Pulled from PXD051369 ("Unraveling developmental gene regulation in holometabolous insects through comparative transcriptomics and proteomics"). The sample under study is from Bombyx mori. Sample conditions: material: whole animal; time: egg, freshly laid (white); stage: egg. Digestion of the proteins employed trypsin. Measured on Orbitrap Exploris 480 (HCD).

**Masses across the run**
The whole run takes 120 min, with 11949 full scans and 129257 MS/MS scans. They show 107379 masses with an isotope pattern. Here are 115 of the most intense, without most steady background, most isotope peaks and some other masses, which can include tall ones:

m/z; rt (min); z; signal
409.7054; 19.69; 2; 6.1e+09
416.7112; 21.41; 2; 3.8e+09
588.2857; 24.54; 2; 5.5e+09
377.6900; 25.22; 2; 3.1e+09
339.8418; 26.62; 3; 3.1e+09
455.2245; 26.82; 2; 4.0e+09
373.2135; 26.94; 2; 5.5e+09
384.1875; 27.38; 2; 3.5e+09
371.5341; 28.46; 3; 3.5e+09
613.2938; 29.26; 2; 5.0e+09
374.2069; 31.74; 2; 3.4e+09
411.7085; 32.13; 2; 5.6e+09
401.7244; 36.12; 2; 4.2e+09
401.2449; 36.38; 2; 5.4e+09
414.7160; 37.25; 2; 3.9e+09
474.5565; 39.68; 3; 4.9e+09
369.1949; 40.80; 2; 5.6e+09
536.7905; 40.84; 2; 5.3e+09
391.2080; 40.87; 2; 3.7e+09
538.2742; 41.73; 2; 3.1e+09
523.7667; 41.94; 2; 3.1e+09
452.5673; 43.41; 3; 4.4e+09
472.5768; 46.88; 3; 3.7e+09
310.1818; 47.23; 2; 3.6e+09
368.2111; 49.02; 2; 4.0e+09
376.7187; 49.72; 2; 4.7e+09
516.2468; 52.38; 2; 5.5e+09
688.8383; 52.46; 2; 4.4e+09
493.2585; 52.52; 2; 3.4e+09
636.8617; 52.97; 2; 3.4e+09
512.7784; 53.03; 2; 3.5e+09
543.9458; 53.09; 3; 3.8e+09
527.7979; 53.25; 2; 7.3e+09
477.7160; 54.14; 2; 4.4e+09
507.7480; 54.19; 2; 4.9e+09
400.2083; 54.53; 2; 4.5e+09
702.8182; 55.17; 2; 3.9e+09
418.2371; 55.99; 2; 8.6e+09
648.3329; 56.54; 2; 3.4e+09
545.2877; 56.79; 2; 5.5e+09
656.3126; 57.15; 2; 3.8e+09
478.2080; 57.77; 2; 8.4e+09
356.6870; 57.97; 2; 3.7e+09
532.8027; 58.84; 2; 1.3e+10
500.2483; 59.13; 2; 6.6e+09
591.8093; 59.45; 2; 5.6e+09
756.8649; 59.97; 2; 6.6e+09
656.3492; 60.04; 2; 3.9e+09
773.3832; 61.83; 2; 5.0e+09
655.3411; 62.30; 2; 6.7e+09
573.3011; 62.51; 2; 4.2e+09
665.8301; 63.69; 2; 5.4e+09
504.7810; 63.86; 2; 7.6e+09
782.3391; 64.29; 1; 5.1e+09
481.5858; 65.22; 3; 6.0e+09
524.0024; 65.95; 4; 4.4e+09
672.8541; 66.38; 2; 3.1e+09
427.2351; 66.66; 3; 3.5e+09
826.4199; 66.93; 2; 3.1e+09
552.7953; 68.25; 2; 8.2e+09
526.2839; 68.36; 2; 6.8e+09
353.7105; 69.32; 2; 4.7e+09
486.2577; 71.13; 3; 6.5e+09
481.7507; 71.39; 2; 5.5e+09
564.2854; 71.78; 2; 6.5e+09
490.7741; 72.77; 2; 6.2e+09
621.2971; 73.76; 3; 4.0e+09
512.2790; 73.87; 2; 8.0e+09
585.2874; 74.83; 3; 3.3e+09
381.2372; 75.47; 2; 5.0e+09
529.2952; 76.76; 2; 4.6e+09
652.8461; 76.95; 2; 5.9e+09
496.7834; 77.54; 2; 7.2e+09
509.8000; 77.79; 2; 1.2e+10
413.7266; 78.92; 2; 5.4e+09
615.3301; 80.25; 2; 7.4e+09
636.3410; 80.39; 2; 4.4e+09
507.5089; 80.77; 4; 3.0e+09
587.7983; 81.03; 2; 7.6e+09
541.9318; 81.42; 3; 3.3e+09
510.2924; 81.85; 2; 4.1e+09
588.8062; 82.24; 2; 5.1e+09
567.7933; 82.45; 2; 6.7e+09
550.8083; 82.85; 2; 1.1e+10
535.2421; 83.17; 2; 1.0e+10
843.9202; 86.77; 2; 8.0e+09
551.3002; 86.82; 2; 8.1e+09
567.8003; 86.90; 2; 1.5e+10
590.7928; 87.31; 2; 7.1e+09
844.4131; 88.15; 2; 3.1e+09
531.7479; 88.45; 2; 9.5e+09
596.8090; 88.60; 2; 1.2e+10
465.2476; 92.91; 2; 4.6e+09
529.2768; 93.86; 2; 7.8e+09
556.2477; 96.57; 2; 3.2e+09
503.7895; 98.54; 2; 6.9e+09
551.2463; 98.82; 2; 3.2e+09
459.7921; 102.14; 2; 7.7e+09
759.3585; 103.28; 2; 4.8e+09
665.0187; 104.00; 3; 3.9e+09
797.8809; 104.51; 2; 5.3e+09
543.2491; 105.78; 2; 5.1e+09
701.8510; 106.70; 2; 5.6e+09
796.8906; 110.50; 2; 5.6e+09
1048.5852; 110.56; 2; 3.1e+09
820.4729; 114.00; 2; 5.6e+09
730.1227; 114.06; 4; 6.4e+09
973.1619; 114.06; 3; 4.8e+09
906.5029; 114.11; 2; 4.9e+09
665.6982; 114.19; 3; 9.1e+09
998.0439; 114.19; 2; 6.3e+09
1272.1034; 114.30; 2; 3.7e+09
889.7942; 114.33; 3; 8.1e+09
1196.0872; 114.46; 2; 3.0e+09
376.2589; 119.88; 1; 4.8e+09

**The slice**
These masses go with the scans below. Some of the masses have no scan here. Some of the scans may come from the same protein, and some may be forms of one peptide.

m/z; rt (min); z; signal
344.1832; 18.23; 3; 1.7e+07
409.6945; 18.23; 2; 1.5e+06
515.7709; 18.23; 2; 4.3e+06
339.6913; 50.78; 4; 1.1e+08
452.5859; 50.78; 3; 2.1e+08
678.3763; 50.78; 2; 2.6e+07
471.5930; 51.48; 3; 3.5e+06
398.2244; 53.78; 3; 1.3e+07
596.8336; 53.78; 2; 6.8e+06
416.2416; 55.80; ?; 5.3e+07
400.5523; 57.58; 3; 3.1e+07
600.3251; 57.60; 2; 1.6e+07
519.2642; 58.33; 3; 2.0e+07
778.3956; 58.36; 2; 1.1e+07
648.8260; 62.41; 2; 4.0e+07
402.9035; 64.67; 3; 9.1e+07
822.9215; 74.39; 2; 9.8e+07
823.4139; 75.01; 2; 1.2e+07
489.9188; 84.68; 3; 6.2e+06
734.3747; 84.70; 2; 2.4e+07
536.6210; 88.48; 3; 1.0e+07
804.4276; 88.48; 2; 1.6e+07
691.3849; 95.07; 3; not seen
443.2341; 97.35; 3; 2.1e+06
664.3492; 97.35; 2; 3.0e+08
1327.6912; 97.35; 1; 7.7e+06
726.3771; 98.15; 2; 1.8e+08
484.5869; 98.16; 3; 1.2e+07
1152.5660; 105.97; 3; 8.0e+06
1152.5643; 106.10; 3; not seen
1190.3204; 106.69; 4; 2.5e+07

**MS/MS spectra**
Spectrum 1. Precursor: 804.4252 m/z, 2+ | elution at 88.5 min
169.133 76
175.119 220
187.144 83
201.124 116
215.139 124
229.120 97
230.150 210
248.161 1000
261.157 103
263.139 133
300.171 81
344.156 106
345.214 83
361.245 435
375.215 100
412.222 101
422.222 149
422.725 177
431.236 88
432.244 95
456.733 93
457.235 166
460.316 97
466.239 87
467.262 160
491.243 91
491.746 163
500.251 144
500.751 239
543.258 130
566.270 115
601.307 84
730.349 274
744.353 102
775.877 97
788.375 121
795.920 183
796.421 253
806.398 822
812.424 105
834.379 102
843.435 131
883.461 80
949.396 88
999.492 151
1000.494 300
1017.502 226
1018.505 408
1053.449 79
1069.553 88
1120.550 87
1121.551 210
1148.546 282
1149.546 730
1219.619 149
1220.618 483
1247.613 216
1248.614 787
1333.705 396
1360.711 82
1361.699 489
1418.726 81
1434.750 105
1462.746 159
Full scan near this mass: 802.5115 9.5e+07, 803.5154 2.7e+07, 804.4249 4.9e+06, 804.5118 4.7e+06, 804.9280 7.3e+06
Sequence: RFAPEEISSMVLTK (almost certain)
Annotated peaks: y2-H2O at 230.150 | y2 at 248.161 | y3 at 361.245 | b3 at 375.215 | b7^2+ at 422.222 | y8-NH3^2+ at 431.236 | b8-H2O^2+ at 456.733 | y4 at 460.316 | b9-H2O^2+ at 500.251 | b10-NH3^2+ at 566.270 | b5 at 601.307 | b6 at 730.349 | parent-NH3^2+ at 795.920 | parent-NH3^2+ iso1 at 796.421 | b7 at 843.435 | b9-H2O at 999.492 | b9 at 1017.502 | a10 at 1120.550 | b10 at 1148.546 | a11 at 1219.619 | b11 at 1247.613 | b12 at 1360.711

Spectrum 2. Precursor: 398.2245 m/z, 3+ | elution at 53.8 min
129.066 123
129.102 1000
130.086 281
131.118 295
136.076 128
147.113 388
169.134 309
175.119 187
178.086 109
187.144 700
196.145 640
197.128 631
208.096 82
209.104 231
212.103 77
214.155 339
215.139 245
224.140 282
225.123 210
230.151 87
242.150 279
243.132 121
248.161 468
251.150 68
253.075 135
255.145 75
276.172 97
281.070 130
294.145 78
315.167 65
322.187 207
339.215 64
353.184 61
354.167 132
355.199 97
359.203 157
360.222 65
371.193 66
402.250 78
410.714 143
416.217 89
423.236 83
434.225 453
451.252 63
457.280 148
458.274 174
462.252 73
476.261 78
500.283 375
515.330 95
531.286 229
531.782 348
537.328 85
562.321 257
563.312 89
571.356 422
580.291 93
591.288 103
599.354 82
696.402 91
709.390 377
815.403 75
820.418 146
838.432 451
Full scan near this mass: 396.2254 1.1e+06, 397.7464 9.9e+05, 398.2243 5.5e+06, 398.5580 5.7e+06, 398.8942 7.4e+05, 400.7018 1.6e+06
Sequence: IQIEFKGETK (almost certain)
Annotated peaks: y1-H2O at 129.102 | y1-NH3 at 130.086 | y1 at 147.113 | y4-NH3^2+ at 209.104 | a2 at 214.155 | b2-H2O at 224.140 | b2-NH3 at 225.123 | y2-H2O at 230.151 | b2 at 242.150 | y2 at 248.161 | internal KGE at 315.167 | internal QIE-H2O at 353.184 | y6^2+ at 355.199 | internal QIE at 371.193 | y7-H2O^2+ at 410.714 | y4-H2O at 416.217 | y4 at 434.225 | y8^2+ at 476.261 | y9-H2O^2+ at 531.286 | y9-NH3^2+ at 531.782 | y5 at 562.321 | y6 at 709.390 | y7-H2O at 820.418 | y7 at 838.432

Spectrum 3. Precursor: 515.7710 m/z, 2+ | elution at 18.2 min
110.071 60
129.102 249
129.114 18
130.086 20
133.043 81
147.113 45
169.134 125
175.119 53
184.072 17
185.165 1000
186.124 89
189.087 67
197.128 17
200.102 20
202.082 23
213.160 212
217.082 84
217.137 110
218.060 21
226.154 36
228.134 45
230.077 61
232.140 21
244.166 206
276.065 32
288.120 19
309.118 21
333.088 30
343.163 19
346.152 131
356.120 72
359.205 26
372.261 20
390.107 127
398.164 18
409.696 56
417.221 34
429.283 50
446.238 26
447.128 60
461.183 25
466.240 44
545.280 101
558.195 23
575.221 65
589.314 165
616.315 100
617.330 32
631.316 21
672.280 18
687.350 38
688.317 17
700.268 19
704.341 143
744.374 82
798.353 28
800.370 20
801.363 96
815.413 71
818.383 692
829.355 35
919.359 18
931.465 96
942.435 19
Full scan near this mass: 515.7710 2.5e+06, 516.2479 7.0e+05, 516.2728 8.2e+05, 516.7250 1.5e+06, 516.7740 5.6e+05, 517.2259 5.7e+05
Sequence: VINDC[Carbamidomethyl]GKPK (almost certain)
Annotated peaks: y1-H2O at 129.102 | y1-NH3 at 130.086 | Imm-C(cam) at 133.043 | y1 at 147.113 | a2 at 185.165 | internal GK at 186.124 | internal ND-CO at 202.082 | b2 at 213.160 | internal C[Carbamidomethyl]G at 218.060 | y2-H2O at 226.154 | internal IN at 228.134 | internal ND at 230.077 | y2 at 244.166 | internal DC[Carbamidomethyl] at 276.065 | internal DC[Carbamidomethyl]G at 333.088 | internal IND at 343.163 | internal C[Carbamidomethyl]GK at 346.152 | y3 at 372.261 | internal NDC[Carbamidomethyl] at 390.107 | y7^2+ at 409.696 | y4 at 429.283 | internal NDC[Carbamidomethyl]G at 447.128 | internal DC[Carbamidomethyl]GK at 461.183 | y8^2+ at 466.240 | y5 at 589.314 | y6 at 704.341 | y7-H2O at 800.370 | y7-NH3 at 801.363 | y7 at 818.383 | y8 at 931.465

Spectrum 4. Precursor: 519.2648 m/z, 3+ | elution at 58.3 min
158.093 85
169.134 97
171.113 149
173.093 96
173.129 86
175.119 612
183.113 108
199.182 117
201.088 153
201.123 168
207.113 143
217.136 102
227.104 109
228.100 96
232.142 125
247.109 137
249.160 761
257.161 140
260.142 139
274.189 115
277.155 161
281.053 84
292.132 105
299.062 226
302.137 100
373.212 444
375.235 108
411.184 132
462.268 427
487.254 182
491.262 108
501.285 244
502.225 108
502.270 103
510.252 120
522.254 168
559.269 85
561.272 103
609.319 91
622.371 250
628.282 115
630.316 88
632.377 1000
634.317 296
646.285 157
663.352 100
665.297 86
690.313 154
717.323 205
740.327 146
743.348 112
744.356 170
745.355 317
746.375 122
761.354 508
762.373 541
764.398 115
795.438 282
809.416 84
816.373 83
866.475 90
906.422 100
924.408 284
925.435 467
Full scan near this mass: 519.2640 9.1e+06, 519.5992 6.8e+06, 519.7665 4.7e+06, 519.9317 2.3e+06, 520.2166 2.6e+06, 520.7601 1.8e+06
Sequence: MKETAEAYLGSTVR (almost certain)
Annotated peaks: y1-NH3 at 158.093 | y1 at 175.119 | y2-NH3 at 257.161 | b2 at 260.142 | y2 at 274.189 | internal ETA at 302.137 | y3 at 375.235 | y4 at 462.268 | y5-H2O at 501.285 | y5-NH3 at 502.270 | b9-H2O^2+ at 510.252 | b5 at 561.272 | y6 at 632.377 | b6 at 690.313 | b7-H2O at 743.348 | b7 at 761.354 | y7 at 795.438 | y8 at 866.475 | b8 at 924.408

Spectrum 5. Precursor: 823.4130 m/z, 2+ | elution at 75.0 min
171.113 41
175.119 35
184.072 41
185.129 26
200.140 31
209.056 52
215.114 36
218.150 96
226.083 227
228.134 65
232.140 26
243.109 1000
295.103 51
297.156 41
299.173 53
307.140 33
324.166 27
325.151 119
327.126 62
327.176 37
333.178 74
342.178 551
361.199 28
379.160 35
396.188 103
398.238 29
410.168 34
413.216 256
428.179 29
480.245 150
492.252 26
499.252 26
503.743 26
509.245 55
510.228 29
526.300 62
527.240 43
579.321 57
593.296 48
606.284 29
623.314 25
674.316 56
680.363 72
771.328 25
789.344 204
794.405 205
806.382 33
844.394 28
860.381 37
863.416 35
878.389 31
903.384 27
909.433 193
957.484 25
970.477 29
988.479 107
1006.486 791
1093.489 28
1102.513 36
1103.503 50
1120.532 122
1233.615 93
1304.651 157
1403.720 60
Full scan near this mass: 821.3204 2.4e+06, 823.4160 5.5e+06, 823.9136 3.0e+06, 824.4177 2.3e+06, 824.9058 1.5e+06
Sequence: NQVALNPN[Deamidated]NTVFDAK (highly likely)
Annotated peaks: internal VA at 171.113 | internal AL at 185.129 | y2-H2O at 200.140 | a2 at 215.114 | y2 at 218.150 | b2-NH3 at 226.083 | internal QV at 228.134 | b2 at 243.109 | internal QVA at 299.173 | b3-H2O at 324.166 | b3-NH3 at 325.151 | y3 at 333.178 | b3 at 342.178 | b4-NH3 at 396.188 | internal VALN at 398.238 | b4 at 413.216 | internal PN[Deamidated]NT at 428.179 | y4 at 480.245 | y9^2+ at 503.743 | b5 at 526.300 | y5 at 579.321 | b6-NH3 at 623.314 | internal PN[Deamidated]NTVF at 674.316 | y6 at 680.363 | y7 at 794.405 | y8 at 909.433 | y9-H2O at 988.479 | y9 at 1006.486 | y10-H2O at 1102.513 | y10-NH3 at 1103.503 | y10 at 1120.532 | y11 at 1233.615 | y12 at 1304.651 | y13 at 1403.720

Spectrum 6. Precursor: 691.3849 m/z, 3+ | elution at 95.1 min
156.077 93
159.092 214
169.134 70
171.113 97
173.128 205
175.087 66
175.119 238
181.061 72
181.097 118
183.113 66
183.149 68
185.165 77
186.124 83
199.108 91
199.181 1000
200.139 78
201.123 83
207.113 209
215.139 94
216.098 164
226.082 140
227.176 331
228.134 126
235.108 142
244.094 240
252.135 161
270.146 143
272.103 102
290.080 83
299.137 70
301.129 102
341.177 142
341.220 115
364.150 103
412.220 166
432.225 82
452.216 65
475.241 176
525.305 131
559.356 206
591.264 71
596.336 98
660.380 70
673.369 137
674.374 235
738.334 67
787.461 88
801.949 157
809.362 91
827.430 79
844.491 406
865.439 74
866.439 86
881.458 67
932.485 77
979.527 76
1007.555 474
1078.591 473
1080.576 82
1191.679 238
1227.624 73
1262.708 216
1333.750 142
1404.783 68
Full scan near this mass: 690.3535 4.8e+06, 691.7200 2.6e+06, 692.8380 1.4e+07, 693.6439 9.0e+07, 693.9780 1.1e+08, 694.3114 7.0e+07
Sequence: IINEPTAAALAYGLDK[Carbamidomethyl]NLK (about even); IINEPTAAALAYGLDKNLK[Carbamidomethyl] (less likely)
These differ only in where the modification sits.
Annotated peaks (top candidate): internal GL at 171.113 | internal PT-H2O at 181.097 | internal PT at 199.108 | a2 at 199.181 | internal IN-CO at 200.139 | internal AY-CO at 207.113 | internal NE-CO at 216.098 | internal NE-H2O at 226.082 | b2 at 227.176 | internal IN at 228.134 | internal AY at 235.108 | internal NE at 244.094 | internal PTA-H2O at 252.135 | internal PTA at 270.146 | b3 at 341.220 | internal PTAAA at 412.220 | internal PTAAAL at 525.305 | y4 at 559.356 | y10^2+ at 596.336 | y5 at 674.374 | y6 at 787.461 | y15^2+ at 801.949 | y7 at 844.491 | b9 at 881.458 | y8 at 1007.555 | y9 at 1078.591 | y10 at 1191.679 | y11 at 1262.708 | y12 at 1333.750 | y13 at 1404.783

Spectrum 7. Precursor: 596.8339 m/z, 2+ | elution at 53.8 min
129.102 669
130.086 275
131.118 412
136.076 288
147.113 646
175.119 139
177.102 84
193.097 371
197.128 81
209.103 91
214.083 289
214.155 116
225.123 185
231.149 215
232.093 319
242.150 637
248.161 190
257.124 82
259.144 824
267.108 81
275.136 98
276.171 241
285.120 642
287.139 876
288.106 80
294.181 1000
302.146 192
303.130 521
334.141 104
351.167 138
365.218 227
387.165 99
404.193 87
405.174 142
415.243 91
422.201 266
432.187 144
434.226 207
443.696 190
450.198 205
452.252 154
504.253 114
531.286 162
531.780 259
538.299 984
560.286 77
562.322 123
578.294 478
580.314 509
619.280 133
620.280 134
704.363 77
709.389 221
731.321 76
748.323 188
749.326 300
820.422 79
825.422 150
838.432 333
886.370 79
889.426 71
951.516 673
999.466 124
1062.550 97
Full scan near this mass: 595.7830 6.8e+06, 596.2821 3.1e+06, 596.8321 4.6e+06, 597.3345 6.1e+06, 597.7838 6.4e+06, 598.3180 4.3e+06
The same neutral mass as scan 2, in a different charge state and at about the same time. Recurring here: that scan's b2, y1, y2, y4, y5, y6 and y7.
Sequence: IQIEFKGETK (almost certain)
Annotated peaks: y1-H2O at 129.102 | y1-NH3 at 130.086 | y1 at 147.113 | a2 at 214.155 | b2-NH3 at 225.123 | b2 at 242.150 | y2 at 248.161 | y4 at 434.226 | y9-H2O^2+ at 531.286 | y9-NH3^2+ at 531.780 | y5 at 562.322 | y6 at 709.389 | y7-H2O at 820.422 | y7 at 838.432 | y8 at 951.516 | y9-NH3 at 1062.550

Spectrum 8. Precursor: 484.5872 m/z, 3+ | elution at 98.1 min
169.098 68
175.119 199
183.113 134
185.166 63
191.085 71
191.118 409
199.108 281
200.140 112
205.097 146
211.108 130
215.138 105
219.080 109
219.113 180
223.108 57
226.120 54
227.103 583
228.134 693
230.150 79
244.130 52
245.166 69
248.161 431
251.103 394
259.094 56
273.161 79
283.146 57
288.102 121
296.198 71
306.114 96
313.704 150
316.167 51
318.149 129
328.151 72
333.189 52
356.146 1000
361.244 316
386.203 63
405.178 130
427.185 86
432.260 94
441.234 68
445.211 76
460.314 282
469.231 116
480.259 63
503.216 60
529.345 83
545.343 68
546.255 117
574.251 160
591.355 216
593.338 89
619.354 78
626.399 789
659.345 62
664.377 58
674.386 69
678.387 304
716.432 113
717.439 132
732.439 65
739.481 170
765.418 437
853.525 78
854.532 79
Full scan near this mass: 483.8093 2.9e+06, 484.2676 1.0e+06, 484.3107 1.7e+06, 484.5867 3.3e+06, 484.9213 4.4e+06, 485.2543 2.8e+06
Against scan 1, the neutral mass is about 156.10 Da lighter. The peaks in common include that scan's y2, y3 and y4. Shifted by that mass: that scan's b3 to 219.113 (b2 here), b5 to 445.211 (b4 here), b6 to 574.251 (b5 here).
Sequence: FAPEEISSMVLTK (almost certain)
Annotated peaks: a2 at 191.118 | b2 at 219.113 | y2-H2O at 230.150 | y2 at 248.161 | internal SSM-H2O at 288.102 | internal SSM at 306.114 | b3 at 316.167 | internal SMV at 318.149 | internal PEE at 356.146 | y3 at 361.244 | internal SSMV at 405.178 | internal APEE at 427.185 | b4 at 445.211 | y4 at 460.314 | internal PEEI at 469.231 | a5 at 546.255 | b5 at 574.251 | y5 at 591.355 | y6 at 678.387 | y7 at 765.418
Probable co-eluting peptide: HTLQLALELVSAR/3 at m/z 484.28, with y1 at 175.119 | y3 at 333.189 | y4 at 432.260 | b4 at 480.259 | y5 at 545.343 | b5 at 593.338 | b6 at 664.377 | y6 at 674.386

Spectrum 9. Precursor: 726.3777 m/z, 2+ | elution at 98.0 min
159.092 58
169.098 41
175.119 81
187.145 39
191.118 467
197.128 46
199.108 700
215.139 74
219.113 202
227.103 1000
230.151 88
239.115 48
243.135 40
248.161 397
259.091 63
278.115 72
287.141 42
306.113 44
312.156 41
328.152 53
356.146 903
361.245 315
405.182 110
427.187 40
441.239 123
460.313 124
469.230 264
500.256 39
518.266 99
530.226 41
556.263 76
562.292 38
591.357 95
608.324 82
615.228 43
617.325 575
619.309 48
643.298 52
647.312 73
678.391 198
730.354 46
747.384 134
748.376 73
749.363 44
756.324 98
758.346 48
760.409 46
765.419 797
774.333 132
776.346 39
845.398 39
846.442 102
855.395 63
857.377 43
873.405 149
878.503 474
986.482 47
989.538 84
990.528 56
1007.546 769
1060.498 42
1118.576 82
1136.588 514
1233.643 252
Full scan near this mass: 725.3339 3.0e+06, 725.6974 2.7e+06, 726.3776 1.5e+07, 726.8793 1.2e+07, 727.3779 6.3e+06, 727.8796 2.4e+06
Same neutral mass as scan 8, in a different charge state and at about the same time. Shared peaks include that scan's b2, y2, y3, y4, y5, y6 and y7.
Sequence: FAPEEISSMVLTK (almost certain)
Annotated peaks: internal AP at 169.098 | internal LT-CO at 187.145 | a2 at 191.118 | internal LT-H2O at 197.128 | internal PE-CO at 199.108 | internal LT at 215.139 | b2 at 219.113 | internal PE at 227.103 | y2-H2O at 230.151 | internal EI at 243.135 | y2 at 248.161 | internal EE at 259.091 | internal SSM at 306.113 | internal PEE at 356.146 | y3 at 361.245 | internal SSMV at 405.182 | internal APEE at 427.187 | y4 at 460.313 | internal PEEI at 469.230 | internal PEEIS at 556.263 | y5 at 591.357 | y11-H2O^2+ at 608.324 | y11^2+ at 617.325 | internal PEEISS at 643.298 | y6 at 678.391 | y7 at 765.419 | y8 at 878.503 | y9-H2O at 989.538 | y9-NH3 at 990.528 | y9 at 1007.546 | y10-H2O at 1118.576 | y10 at 1136.588 | y11 at 1233.643

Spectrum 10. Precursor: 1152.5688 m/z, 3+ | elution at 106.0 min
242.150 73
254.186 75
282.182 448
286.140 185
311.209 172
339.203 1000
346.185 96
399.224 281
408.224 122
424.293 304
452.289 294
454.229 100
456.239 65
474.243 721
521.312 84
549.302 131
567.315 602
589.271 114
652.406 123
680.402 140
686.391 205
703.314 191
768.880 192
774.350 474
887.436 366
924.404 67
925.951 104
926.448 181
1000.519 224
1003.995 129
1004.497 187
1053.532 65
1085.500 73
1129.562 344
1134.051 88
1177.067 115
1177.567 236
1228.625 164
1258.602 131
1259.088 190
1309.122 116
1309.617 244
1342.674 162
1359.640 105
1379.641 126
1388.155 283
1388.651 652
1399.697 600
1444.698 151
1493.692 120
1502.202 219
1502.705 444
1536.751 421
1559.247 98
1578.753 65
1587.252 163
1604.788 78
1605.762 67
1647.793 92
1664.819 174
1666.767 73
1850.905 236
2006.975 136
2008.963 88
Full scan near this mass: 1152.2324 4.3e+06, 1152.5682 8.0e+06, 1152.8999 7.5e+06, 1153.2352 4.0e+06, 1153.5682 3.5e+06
Sequence: PAIGIDLGTTYSC[Carbamidomethyl]VGVWQHGNVEIIANDQGNR via the M+1 peak (almost certain)
Annotated peaks: internal AIG at 242.150 | a3 at 254.186 | b3 at 282.182 | internal GID at 286.140 | a4 at 311.209 | b4 at 339.203 | y3 at 346.185 | internal IGID at 399.224 | a5 at 424.293 | b5 at 452.289 | y4 at 474.243 | b6-H2O at 549.302 | b6 at 567.315 | y5 at 589.271 | a7 at 652.406 | b7 at 680.402 | y6 at 703.314 | y14^2+ at 768.880 | y7 at 774.350 | y8 at 887.436 | y16^2+ at 925.951 | y16^2+ iso1 at 926.448 | y9 at 1000.519 | y18^2+ at 1003.995 | y18^2+ iso1 at 1004.497 | y19^2+ at 1053.532 | y10 at 1129.562 | y21^2+ at 1177.067 | y21^2+ iso1 at 1177.567 | y11 at 1228.625 | y22^2+ at 1258.602 | y23^2+ at 1309.122 | y23^2+ iso1 at 1309.617 | y12 at 1342.674 | y24^2+ at 1359.640 | y25-NH3^2+ at 1379.641 | y25^2+ at 1388.155 | y25^2+ iso1 at 1388.651 | y13 at 1399.697 | y26^2+ at 1444.698 | y27-NH3^2+ at 1493.692 | y27^2+ at 1502.202 | y27^2+ iso1 at 1502.705 | y14 at 1536.751 | y29-NH3^2+ at 1578.753 | y29^2+ at 1587.252 | b16 at 1604.788 | y15-NH3 at 1647.793 | y15 at 1664.819 | y16 at 1850.905 | y18 at 2006.975

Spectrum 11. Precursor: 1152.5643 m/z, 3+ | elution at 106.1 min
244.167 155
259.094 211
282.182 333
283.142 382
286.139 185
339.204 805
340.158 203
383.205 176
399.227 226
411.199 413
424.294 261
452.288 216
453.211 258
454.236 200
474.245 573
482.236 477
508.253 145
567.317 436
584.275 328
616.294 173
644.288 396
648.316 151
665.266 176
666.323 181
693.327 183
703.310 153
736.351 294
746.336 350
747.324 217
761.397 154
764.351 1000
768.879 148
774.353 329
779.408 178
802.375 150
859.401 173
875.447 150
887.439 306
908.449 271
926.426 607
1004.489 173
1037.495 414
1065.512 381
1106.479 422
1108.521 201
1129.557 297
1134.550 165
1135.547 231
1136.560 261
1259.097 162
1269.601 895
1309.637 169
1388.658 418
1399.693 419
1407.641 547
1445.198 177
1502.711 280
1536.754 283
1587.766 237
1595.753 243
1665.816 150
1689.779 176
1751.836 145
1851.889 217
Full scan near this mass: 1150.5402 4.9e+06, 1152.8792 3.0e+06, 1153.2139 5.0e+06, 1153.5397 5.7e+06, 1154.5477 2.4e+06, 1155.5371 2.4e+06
Sequence: PAIGIDLGTTYSC[Carbamidomethyl]VGVWQ[Deamidated]HGNVEIIANDQGNR (almost certain)
Annotated peaks: b3 at 282.182 | internal GID at 286.139 | b4 at 339.204 | internal IGID at 399.227 | a5 at 424.294 | b5 at 452.288 | y4 at 474.245 | b6 at 567.317 | y6 at 703.310 | y14^2+ at 768.879 | y7 at 774.353 | y8 at 887.439 | y16^2+ at 926.426 | y18^2+ at 1004.489 | y10 at 1129.557 | y22^2+ at 1259.097 | y25^2+ at 1388.658 | y13 at 1399.693 | y26^2+ at 1445.198 | y27^2+ at 1502.711 | y14 at 1536.754 | y29^2+ at 1587.766 | y15 at 1665.816 | y16 at 1851.889

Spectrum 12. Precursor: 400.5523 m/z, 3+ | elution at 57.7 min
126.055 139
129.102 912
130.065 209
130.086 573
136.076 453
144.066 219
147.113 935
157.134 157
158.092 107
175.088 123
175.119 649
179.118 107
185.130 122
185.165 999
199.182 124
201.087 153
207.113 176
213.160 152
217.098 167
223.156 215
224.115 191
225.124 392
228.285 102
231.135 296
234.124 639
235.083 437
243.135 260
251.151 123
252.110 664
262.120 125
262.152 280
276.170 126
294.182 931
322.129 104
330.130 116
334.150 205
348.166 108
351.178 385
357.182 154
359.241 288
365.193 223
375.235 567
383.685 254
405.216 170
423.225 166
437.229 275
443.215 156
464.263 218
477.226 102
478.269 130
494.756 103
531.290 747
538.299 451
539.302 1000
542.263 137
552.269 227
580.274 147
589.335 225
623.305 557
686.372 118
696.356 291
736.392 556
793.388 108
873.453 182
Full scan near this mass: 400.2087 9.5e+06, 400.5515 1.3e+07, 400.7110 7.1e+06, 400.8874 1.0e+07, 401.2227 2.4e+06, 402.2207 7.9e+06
Sequence: LVNHLAEEFK (almost certain)
Annotated peaks: y1-H2O at 129.102 | y1-NH3 at 130.086 | y1 at 147.113 | a2 at 185.165 | b2 at 213.160 | y2-H2O at 276.170 | y2 at 294.182 | internal AEE at 330.130 | internal VNH at 351.178 | internal NHL at 365.193 | y3-H2O at 405.216 | y3 at 423.225 | y7^2+ at 437.229 | internal LAEE at 443.215 | b4 at 464.263 | y4 at 552.269 | y5 at 623.305 | y6 at 736.392 | y7 at 873.453

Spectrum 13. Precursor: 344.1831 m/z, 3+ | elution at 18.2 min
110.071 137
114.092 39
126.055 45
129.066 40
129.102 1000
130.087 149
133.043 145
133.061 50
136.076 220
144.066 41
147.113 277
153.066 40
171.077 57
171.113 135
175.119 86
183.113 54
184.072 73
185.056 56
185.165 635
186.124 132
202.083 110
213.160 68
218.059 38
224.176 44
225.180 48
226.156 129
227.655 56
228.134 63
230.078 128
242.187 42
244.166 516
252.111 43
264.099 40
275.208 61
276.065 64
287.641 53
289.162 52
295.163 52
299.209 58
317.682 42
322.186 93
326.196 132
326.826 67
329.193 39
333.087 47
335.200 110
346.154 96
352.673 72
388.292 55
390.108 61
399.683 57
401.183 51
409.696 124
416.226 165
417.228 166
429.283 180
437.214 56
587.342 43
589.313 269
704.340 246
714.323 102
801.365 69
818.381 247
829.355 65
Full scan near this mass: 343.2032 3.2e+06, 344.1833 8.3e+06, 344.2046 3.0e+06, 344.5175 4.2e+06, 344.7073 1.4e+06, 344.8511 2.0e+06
The same neutral mass as scan 3, in a different charge state and at about the same time. Recurring here: scan 3's b2, y1, y2, y4, y5, y6, y7 and y7^2+.
Sequence: VINDC[Carbamidomethyl]GKPK (almost certain)
Annotated peaks: y1-H2O at 129.102 | y1-NH3 at 130.087 | Imm-C(cam) at 133.043 | y1 at 147.113 | a2 at 185.165 | b2 at 213.160 | y2-H2O at 226.156 | y2 at 244.166 | y5^2+ at 295.163 | a3 at 299.209 | internal DC[Carbamidomethyl]G at 333.087 | internal C[Carbamidomethyl]GK at 346.154 | y6^2+ at 352.673 | internal NDC[Carbamidomethyl] at 390.108 | y7-NH3^2+ at 401.183 | y7^2+ at 409.696 | y4 at 429.283 | y5 at 589.313 | y6 at 704.340 | y7-NH3 at 801.365 | y7 at 818.381

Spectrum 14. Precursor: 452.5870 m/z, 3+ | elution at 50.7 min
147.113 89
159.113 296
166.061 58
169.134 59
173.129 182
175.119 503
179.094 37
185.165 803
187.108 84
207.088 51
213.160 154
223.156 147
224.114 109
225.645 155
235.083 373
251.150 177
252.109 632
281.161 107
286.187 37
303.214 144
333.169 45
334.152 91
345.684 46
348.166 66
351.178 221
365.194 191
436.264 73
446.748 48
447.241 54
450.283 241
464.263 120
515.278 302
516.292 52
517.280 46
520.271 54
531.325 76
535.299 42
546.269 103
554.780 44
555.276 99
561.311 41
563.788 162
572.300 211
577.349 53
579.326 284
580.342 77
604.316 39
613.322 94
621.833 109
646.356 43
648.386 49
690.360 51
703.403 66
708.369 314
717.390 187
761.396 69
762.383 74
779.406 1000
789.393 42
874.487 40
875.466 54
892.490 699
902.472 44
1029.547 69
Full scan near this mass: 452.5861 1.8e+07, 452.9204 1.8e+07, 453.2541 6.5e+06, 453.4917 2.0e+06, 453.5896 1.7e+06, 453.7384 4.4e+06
Relative to scan 12, this peptide measures about 156.10 Da heavier. The peaks in common include scan 12's b2 and b4. Moved by the same mass: that scan's y1 to 303.214 (y2 here), y2 to 450.283 (y3 here), y3 to 579.326 (y4 here), y4 to 708.369 (y5 here), y5 to 779.406 (y6 here).
Sequence: LVNHLAEEFKR (almost certain)
Annotated peaks: y1 at 175.119 | a2 at 185.165 | b2 at 213.160 | internal HL-CO at 223.156 | internal NH-CO at 224.114 | y3^2+ at 225.645 | internal HL at 251.150 | internal NH at 252.109 | y4-H2O^2+ at 281.161 | y2-NH3 at 286.187 | y2 at 303.214 | y5-H2O^2+ at 345.684 | internal VNH at 351.178 | internal NHL at 365.194 | a4 at 436.264 | y7^2+ at 446.748 | y3 at 450.283 | b4 at 464.263 | y8^2+ at 515.278 | y4-H2O at 561.311 | y9-NH3^2+ at 563.788 | y9^2+ at 572.300 | b5 at 577.349 | y4 at 579.326 | y10-NH3^2+ at 613.322 | y10^2+ at 621.833 | b6 at 648.386 | y5-H2O at 690.360 | y5 at 708.369 | y6-H2O at 761.396 | y6-NH3 at 762.383 | y6 at 779.406 | y7-H2O at 874.487 | y7-NH3 at 875.466 | y7 at 892.490 | y8 at 1029.547

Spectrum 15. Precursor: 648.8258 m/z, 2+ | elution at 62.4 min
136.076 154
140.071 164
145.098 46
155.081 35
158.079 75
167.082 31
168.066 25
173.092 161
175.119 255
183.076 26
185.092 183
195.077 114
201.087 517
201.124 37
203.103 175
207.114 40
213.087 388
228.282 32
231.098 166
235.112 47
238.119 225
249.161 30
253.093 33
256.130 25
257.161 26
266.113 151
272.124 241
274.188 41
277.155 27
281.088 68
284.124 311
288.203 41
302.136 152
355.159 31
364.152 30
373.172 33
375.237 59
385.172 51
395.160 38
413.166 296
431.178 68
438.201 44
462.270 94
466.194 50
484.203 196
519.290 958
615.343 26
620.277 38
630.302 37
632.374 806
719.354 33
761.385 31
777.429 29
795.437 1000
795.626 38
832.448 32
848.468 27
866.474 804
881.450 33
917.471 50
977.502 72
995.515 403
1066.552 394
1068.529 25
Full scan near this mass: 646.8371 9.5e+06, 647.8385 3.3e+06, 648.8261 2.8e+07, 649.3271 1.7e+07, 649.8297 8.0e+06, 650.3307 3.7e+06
Relative to scan 4, the neutral mass is about 259.14 Da lighter. The peaks in common include scan 4's y1, y2, y3, y4, y6, y7 and y8. Shifted by that mass: that scan's b5 to 302.136 (b3 here), b6 to 431.178 (b4 here).
Sequence: ETAEAYLGSTVR (almost certain)
Annotated peaks: Imm-Y at 136.076 | internal TA-CO at 145.098 | internal TA-H2O at 155.081 | internal TA at 173.092 | y1 at 175.119 | internal AE-H2O at 183.076 | internal AE at 201.087 | internal TV at 201.124 | a2 at 203.103 | b2-H2O at 213.087 | b2 at 231.098 | internal YL-CO at 249.161 | y2-NH3 at 257.161 | internal AEA at 272.124 | y2 at 274.188 | internal YL at 277.155 | b3-H2O at 284.124 | b3 at 302.136 | internal EAY at 364.152 | internal TAEA at 373.172 | y3 at 375.237 | b4-H2O at 413.166 | b4 at 431.178 | y4 at 462.270 | b5-H2O at 484.203 | y5 at 519.290 | y6-NH3 at 615.343 | y6 at 632.374 | y7-H2O at 777.429 | y7 at 795.437 | y8-H2O at 848.468 | y8 at 866.474 | y9-H2O at 977.502 | y9 at 995.515 | y10 at 1066.552

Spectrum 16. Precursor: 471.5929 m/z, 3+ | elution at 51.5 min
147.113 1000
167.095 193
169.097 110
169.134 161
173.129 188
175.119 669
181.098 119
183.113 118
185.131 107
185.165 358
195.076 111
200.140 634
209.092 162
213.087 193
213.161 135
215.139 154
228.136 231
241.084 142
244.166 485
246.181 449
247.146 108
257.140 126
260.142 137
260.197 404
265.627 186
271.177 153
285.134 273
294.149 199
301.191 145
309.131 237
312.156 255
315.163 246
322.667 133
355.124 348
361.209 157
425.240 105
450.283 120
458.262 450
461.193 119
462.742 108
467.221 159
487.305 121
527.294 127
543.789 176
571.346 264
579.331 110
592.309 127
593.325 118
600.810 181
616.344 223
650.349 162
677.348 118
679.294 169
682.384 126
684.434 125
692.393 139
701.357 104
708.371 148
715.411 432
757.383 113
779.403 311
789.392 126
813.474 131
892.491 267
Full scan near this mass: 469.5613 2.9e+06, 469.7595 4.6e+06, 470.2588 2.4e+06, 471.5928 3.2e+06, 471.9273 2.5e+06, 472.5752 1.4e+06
Compared with scan 14, this peptide measures about 57.02 Da heavier. The peaks in common include that scan's b2, y1, y3, y4, y5, y6 and y7. Moved by the same mass, divided by the ion's charge: that scan's y8^2+ to 543.789, y9^2+ to 600.810, y10^2+ to 650.349.
Sequence: LVNH[Carbamidomethyl]LAEEFKR (highly likely)
Annotated peaks: y1 at 175.119 | a2 at 185.165 | b2 at 213.161 | y3 at 450.283 | y8^2+ at 543.789 | y4 at 579.331 | y9^2+ at 600.810 | y10^2+ at 650.349 | y5 at 708.371 | y6 at 779.403 | y7 at 892.491

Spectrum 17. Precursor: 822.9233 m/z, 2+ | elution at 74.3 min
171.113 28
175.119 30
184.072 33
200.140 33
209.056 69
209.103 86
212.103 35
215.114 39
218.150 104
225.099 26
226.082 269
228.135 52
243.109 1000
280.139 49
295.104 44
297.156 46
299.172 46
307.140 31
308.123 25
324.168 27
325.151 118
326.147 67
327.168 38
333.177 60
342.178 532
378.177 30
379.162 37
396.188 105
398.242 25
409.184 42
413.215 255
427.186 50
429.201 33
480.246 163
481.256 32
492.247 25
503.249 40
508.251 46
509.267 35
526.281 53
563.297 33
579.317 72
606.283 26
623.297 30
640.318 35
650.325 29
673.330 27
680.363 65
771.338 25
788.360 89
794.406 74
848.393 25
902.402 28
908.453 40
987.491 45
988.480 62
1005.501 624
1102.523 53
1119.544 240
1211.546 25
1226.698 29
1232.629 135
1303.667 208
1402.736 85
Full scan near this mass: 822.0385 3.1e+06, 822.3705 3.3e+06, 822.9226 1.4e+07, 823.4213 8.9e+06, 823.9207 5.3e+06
Against scan 5, this peptide measures about 0.98 Da lighter. Recurring here: that scan's b3, b4, y2, y3, y4, y5, y6 and y7. Shifted by that mass, divided by the ion's charge: that scan's y8 to 908.453, y9 to 1005.501, y9^2+ to 503.249, y10 to 1119.544, y11 to 1232.629.
Sequence: NQVALNPNNTVFDAK (almost certain)
Annotated peaks: internal VA at 171.113 | y2-H2O at 200.140 | internal NP at 212.103 | a2 at 215.114 | y2 at 218.150 | b2-H2O at 225.099 | b2-NH3 at 226.082 | internal QV at 228.135 | b2 at 243.109 | internal QVA at 299.172 | b3-H2O at 324.168 | b3-NH3 at 325.151 | internal NPN at 326.147 | y3 at 333.177 | b3 at 342.178 | b4-NH3 at 396.188 | internal VALN at 398.242 | b4 at 413.215 | y4 at 480.246 | y9^2+ at 503.249 | y5 at 579.317 | internal PNNTVF at 673.330 | y6 at 680.363 | y7 at 794.406 | y8 at 908.453 | y9-H2O at 987.491 | y9-NH3 at 988.480 | y9 at 1005.501 | y10-NH3 at 1102.523 | y10 at 1119.544 | y11 at 1232.629 | y12 at 1303.667 | y13 at 1402.736

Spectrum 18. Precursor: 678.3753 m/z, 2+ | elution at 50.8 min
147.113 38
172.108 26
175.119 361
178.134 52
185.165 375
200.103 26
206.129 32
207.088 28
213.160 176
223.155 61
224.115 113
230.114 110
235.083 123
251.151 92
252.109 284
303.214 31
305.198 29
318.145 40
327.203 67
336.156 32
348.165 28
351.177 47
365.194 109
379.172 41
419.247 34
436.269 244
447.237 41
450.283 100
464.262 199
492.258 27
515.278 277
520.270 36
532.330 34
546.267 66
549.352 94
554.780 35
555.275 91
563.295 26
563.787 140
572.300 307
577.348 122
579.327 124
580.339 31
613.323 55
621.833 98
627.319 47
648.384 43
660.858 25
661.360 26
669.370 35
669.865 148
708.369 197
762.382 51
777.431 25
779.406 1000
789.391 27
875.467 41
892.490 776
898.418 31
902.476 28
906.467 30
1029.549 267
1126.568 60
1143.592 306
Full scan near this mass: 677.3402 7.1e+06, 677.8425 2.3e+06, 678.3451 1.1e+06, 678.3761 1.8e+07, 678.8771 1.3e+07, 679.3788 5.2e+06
The same neutral mass as scan 14, in a different charge state and at about the same time. Recurring here: scan 14's y4, y5, y6, y7, y8, y8^2+, y9^2+ and y10^2+.
Sequence: LVNHLAEEFKR (almost certain)
Annotated peaks: y1 at 175.119 | a2 at 185.165 | b2 at 213.160 | internal HL-CO at 223.155 | internal NH-CO at 224.115 | internal HL at 251.151 | internal NH at 252.109 | y2 at 303.214 | b3 at 327.203 | internal VNH at 351.177 | internal NHL at 365.194 | a4 at 436.269 | b4-NH3 at 447.237 | y3 at 450.283 | b4 at 464.262 | y8^2+ at 515.278 | a5 at 549.352 | y9-H2O^2+ at 563.295 | y9-NH3^2+ at 563.787 | y9^2+ at 572.300 | b5 at 577.348 | y4 at 579.327 | y10-NH3^2+ at 613.323 | y10^2+ at 621.833 | b6 at 648.384 | parent-H2O^2+ at 669.370 | parent-NH3^2+ at 669.865 | y5 at 708.369 | y6-NH3 at 762.382 | b7 at 777.431 | y6 at 779.406 | y7-NH3 at 875.467 | y7 at 892.490 | b8 at 906.467 | y8 at 1029.549 | y9-NH3 at 1126.568 | y9 at 1143.592

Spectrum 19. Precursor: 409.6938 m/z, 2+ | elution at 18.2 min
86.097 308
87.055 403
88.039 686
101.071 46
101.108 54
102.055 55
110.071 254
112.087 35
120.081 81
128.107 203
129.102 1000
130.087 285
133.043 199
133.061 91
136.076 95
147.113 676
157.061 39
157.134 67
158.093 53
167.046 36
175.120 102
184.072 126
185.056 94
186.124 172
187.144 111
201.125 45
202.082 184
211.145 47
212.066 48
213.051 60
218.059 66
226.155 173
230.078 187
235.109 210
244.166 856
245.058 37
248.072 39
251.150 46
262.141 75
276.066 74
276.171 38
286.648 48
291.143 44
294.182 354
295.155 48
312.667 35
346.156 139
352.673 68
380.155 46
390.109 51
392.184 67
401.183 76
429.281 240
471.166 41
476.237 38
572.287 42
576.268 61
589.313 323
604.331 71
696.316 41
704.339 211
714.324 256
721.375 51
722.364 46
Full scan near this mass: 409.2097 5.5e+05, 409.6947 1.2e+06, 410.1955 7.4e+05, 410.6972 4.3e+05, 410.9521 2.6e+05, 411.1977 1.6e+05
Against scan 3, this peptide measures about 212.15 Da lighter. The two peak together, so the shorter may have broken off the longer in the ion source. Recurring here: that scan's y1, y2, y4, y5 and y6.
Sequence: NDC[Carbamidomethyl]GKPK (almost certain)
Annotated peaks: a1 at 87.055 | Imm-D at 88.039 | Imm-K at 101.108 | y1-H2O at 129.102 | y1-NH3 at 130.087 | Imm-C(cam) at 133.043 | y1 at 147.113 | a2 at 202.082 | b2-H2O at 212.066 | b2-NH3 at 213.051 | y2-H2O at 226.155 | b2 at 230.078 | y2 at 244.166 | y5-NH3^2+ at 286.648 | internal C[Carbamidomethyl]GK at 346.156 | y6^2+ at 352.673 | b3 at 390.109 | parent-NH3^2+ at 401.183 | y4 at 429.281 | y5-NH3 at 572.287 | y5 at 589.313 | y6 at 704.339

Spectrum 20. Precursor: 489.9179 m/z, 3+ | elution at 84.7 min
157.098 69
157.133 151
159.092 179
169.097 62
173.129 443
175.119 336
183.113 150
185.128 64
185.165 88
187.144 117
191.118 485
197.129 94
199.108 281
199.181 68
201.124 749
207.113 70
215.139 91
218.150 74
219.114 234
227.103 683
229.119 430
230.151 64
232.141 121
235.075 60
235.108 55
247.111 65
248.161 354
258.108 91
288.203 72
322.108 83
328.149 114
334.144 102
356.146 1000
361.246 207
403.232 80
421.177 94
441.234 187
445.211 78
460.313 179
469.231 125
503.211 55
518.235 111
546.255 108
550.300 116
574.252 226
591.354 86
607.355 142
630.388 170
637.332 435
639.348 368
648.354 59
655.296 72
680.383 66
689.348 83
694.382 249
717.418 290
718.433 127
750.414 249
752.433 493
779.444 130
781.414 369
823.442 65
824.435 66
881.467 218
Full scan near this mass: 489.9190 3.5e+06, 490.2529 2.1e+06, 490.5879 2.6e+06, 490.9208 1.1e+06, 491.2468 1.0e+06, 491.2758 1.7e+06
Compared with scan 9, the neutral mass is about 15.99 Da heavier. The peaks in common include that scan's b2, y2, y3 and y4. Shifted by that mass: scan 9's y5 to 607.355, y6 to 694.382, y7 to 781.414.
Sequence: FAPEEISSM[Oxidation]VLTK (almost certain)
Annotated peaks: a2 at 191.118 | b2 at 219.114 | y2-H2O at 230.151 | y2 at 248.161 | internal SSM[Oxidation] at 322.108 | internal SM[Oxidation]V at 334.144 | internal PEE at 356.146 | y3 at 361.246 | internal SSM[Oxidation]V at 421.177 | b4 at 445.211 | y4 at 460.313 | internal PEEI at 469.231 | a5 at 546.255 | b5 at 574.252 | y5 at 607.355 | y6-CH4SO at 630.388 | y6 at 694.382 | y7-CH4SO at 717.418 | y7 at 781.414

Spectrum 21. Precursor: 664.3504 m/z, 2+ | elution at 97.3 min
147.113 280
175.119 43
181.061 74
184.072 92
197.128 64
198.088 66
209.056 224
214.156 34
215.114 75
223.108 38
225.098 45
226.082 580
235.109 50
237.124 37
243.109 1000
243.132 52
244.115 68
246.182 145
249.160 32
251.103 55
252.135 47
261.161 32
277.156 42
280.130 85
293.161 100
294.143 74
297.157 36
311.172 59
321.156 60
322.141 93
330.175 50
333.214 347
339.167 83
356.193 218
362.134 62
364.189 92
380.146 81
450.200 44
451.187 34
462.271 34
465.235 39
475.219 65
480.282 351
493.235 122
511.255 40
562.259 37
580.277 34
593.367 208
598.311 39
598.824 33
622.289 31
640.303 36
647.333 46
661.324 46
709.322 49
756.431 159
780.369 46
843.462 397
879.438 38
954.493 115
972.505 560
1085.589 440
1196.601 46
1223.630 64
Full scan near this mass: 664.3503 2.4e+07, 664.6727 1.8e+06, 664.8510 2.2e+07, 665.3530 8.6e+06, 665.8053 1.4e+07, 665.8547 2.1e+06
Sequence: NQLESYLFSVK (almost certain)
Annotated peaks: y1 at 147.113 | a2 at 215.114 | internal SY-CO at 223.108 | b2-H2O at 225.098 | b2-NH3 at 226.082 | internal FS at 235.109 | b2 at 243.109 | y2 at 246.182 | internal YL-CO at 249.160 | internal SY at 251.103 | internal LF at 261.161 | internal YL at 277.156 | y3 at 333.214 | b3-NH3 at 339.167 | b3 at 356.193 | internal ESY-H2O at 362.134 | internal SYL at 364.189 | internal ESY at 380.146 | y4-H2O at 462.271 | y4 at 480.282 | internal SYLF at 511.255 | y5 at 593.367 | y6 at 756.431 | y7 at 843.462 | y8-H2O at 954.493 | y8 at 972.505 | y9 at 1085.589

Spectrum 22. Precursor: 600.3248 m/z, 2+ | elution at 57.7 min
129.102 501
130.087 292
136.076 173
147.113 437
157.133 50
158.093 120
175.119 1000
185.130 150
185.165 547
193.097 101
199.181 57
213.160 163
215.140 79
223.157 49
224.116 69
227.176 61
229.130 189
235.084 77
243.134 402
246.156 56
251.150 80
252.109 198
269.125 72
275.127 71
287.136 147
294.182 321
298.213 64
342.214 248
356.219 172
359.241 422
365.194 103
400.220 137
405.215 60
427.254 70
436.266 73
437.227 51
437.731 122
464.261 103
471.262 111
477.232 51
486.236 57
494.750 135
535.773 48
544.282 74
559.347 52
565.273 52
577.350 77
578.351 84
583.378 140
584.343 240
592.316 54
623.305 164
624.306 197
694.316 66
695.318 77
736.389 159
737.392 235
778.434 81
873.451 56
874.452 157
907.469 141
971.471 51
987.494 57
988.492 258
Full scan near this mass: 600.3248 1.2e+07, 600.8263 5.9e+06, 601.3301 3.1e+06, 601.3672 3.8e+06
The same neutral mass as scan 12, at another charge and at about the same time. The peaks in common include that scan's b2, b4, y1, y2, y5, y6, y7 and y7^2+.
Sequence: LVNHLAEEFK (almost certain)
Annotated peaks: y1-H2O at 129.102 | y1-NH3 at 130.087 | y1 at 147.113 | a2 at 185.165 | b2 at 213.160 | y2 at 294.182 | internal NHL at 365.194 | y3-H2O at 405.215 | a4 at 436.266 | y7^2+ at 437.227 | b4 at 464.261 | b5 at 577.350 | y5 at 623.305 | y6 at 736.389 | y7 at 873.451 | y8 at 987.494

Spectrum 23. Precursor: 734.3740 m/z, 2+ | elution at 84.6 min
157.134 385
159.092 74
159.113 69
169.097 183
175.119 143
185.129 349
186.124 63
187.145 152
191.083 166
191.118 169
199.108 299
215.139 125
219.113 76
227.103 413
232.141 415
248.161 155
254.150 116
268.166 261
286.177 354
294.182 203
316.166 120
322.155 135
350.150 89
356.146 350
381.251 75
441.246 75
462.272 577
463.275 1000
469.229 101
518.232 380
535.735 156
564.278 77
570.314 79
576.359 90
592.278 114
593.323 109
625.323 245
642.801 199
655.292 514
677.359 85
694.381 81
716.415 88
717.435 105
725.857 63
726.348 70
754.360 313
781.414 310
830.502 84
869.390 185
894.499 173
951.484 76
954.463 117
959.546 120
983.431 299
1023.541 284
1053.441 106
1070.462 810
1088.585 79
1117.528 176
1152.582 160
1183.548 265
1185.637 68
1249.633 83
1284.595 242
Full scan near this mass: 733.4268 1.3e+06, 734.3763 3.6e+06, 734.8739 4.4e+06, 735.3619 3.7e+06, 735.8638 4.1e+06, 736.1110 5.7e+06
The same neutral mass as scan 20, at another charge and at about the same time. Recurring here: that scan's b2, y2, y6 and y7.
Sequence: FAPEEISSM[Oxidation]VLTK (almost certain)
Annotated peaks: a2 at 191.118 | b2 at 219.113 | y2 at 248.161 | b3 at 316.166 | y11-CH4SO^2+ at 593.323 | y11^2+ at 625.323 | y6-NH3 at 677.359 | y6 at 694.381 | parent-NH3^2+ at 725.857 | y7 at 781.414 | y8-CH4SO at 830.502 | y8 at 894.499 | y9-CH4SO at 959.546 | y9 at 1023.541 | y10-CH4SO at 1088.585 | y10 at 1152.582 | y11-CH4SO at 1185.637 | y11 at 1249.633

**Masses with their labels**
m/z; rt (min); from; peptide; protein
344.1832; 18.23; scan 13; VINDC[Carbamidomethyl]GKPK; Heat shock protein 70B (F8UN42)
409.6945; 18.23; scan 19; NDC[Carbamidomethyl]GKPK; Heat shock protein 70B (F8UN42)
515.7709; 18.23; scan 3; VINDC[Carbamidomethyl]GKPK; Heat shock protein 70B (F8UN42)
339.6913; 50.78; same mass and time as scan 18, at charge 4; LVNHLAEEFKR; Heat shock protein 70B (F8UN42)
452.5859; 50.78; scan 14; LVNHLAEEFKR; Heat shock protein 70B (F8UN42)
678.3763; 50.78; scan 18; LVNHLAEEFKR; Heat shock protein 70B (F8UN42)
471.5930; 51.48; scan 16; LVNH[Carbamidomethyl]LAEEFKR; Heat shock protein 70B (F8UN42)
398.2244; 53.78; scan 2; IQIEFKGETK; Heat shock protein 70B (F8UN42)
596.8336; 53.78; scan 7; IQIEFKGETK; Heat shock protein 70B (F8UN42)
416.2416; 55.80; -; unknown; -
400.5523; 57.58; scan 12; LVNHLAEEFK; Heat shock protein 70B (F8UN42)
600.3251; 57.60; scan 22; LVNHLAEEFK; Heat shock protein 70B (F8UN42)
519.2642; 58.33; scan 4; MKETAEAYLGSTVR; Heat shock protein 70B (F8UN42)
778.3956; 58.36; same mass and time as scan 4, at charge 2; MKETAEAYLGSTVR; Heat shock protein 70B (F8UN42)
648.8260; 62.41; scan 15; ETAEAYLGSTVR; Heat shock protein 70B (F8UN42)
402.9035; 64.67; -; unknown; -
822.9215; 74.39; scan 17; NQVALNPNNTVFDAK; Heat shock protein 70B (F8UN42)
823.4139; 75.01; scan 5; NQVALNPN[Deamidated]NTVFDAK; Heat shock protein 70B (F8UN42)
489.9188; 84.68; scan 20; FAPEEISSM[Oxidation]VLTK; Heat shock protein 70B (F8UN42)
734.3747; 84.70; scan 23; FAPEEISSM[Oxidation]VLTK; Heat shock protein 70B (F8UN42)
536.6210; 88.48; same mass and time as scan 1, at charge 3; RFAPEEISSMVLTK; Heat shock protein 70B (F8UN42)
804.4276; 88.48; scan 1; RFAPEEISSMVLTK; Heat shock protein 70B (F8UN42)
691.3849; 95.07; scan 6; IINEPTAAALAYGLDK[Carbamidomethyl]NLK (only a guess); Heat shock protein 70B (F8UN42), if the peptide is right
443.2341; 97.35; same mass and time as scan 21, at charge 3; NQLESYLFSVK; a variant or close relative of Heat shock protein 70B (F8UN42)
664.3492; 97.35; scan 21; NQLESYLFSVK; a variant or close relative of Heat shock protein 70B (F8UN42)
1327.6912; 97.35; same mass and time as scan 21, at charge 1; NQLESYLFSVK; a variant or close relative of Heat shock protein 70B (F8UN42)
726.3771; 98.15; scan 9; FAPEEISSMVLTK; Heat shock protein 70B (F8UN42)
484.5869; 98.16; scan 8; FAPEEISSMVLTK; Heat shock protein 70B (F8UN42)
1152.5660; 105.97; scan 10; PAIGIDLGTTYSC[Carbamidomethyl]VGVWQHGNVEIIANDQGNR via the M+1 peak; Heat shock protein 70B (F8UN42)
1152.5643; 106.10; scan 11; PAIGIDLGTTYSC[Carbamidomethyl]VGVWQ[Deamidated]HGNVEIIANDQGNR; Heat shock protein 70B (F8UN42)
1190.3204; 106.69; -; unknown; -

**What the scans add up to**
- Scans 1, 2, 3, 4, 5, 7, 8, 9, 10, 11, 12, 13, 14, 15, 16, 17, 18, 19, 20, 21, 22 and 23: 12 peptides of Heat shock protein 70B (F8UN42) or of its close relatives. Scan 6 may belong here too.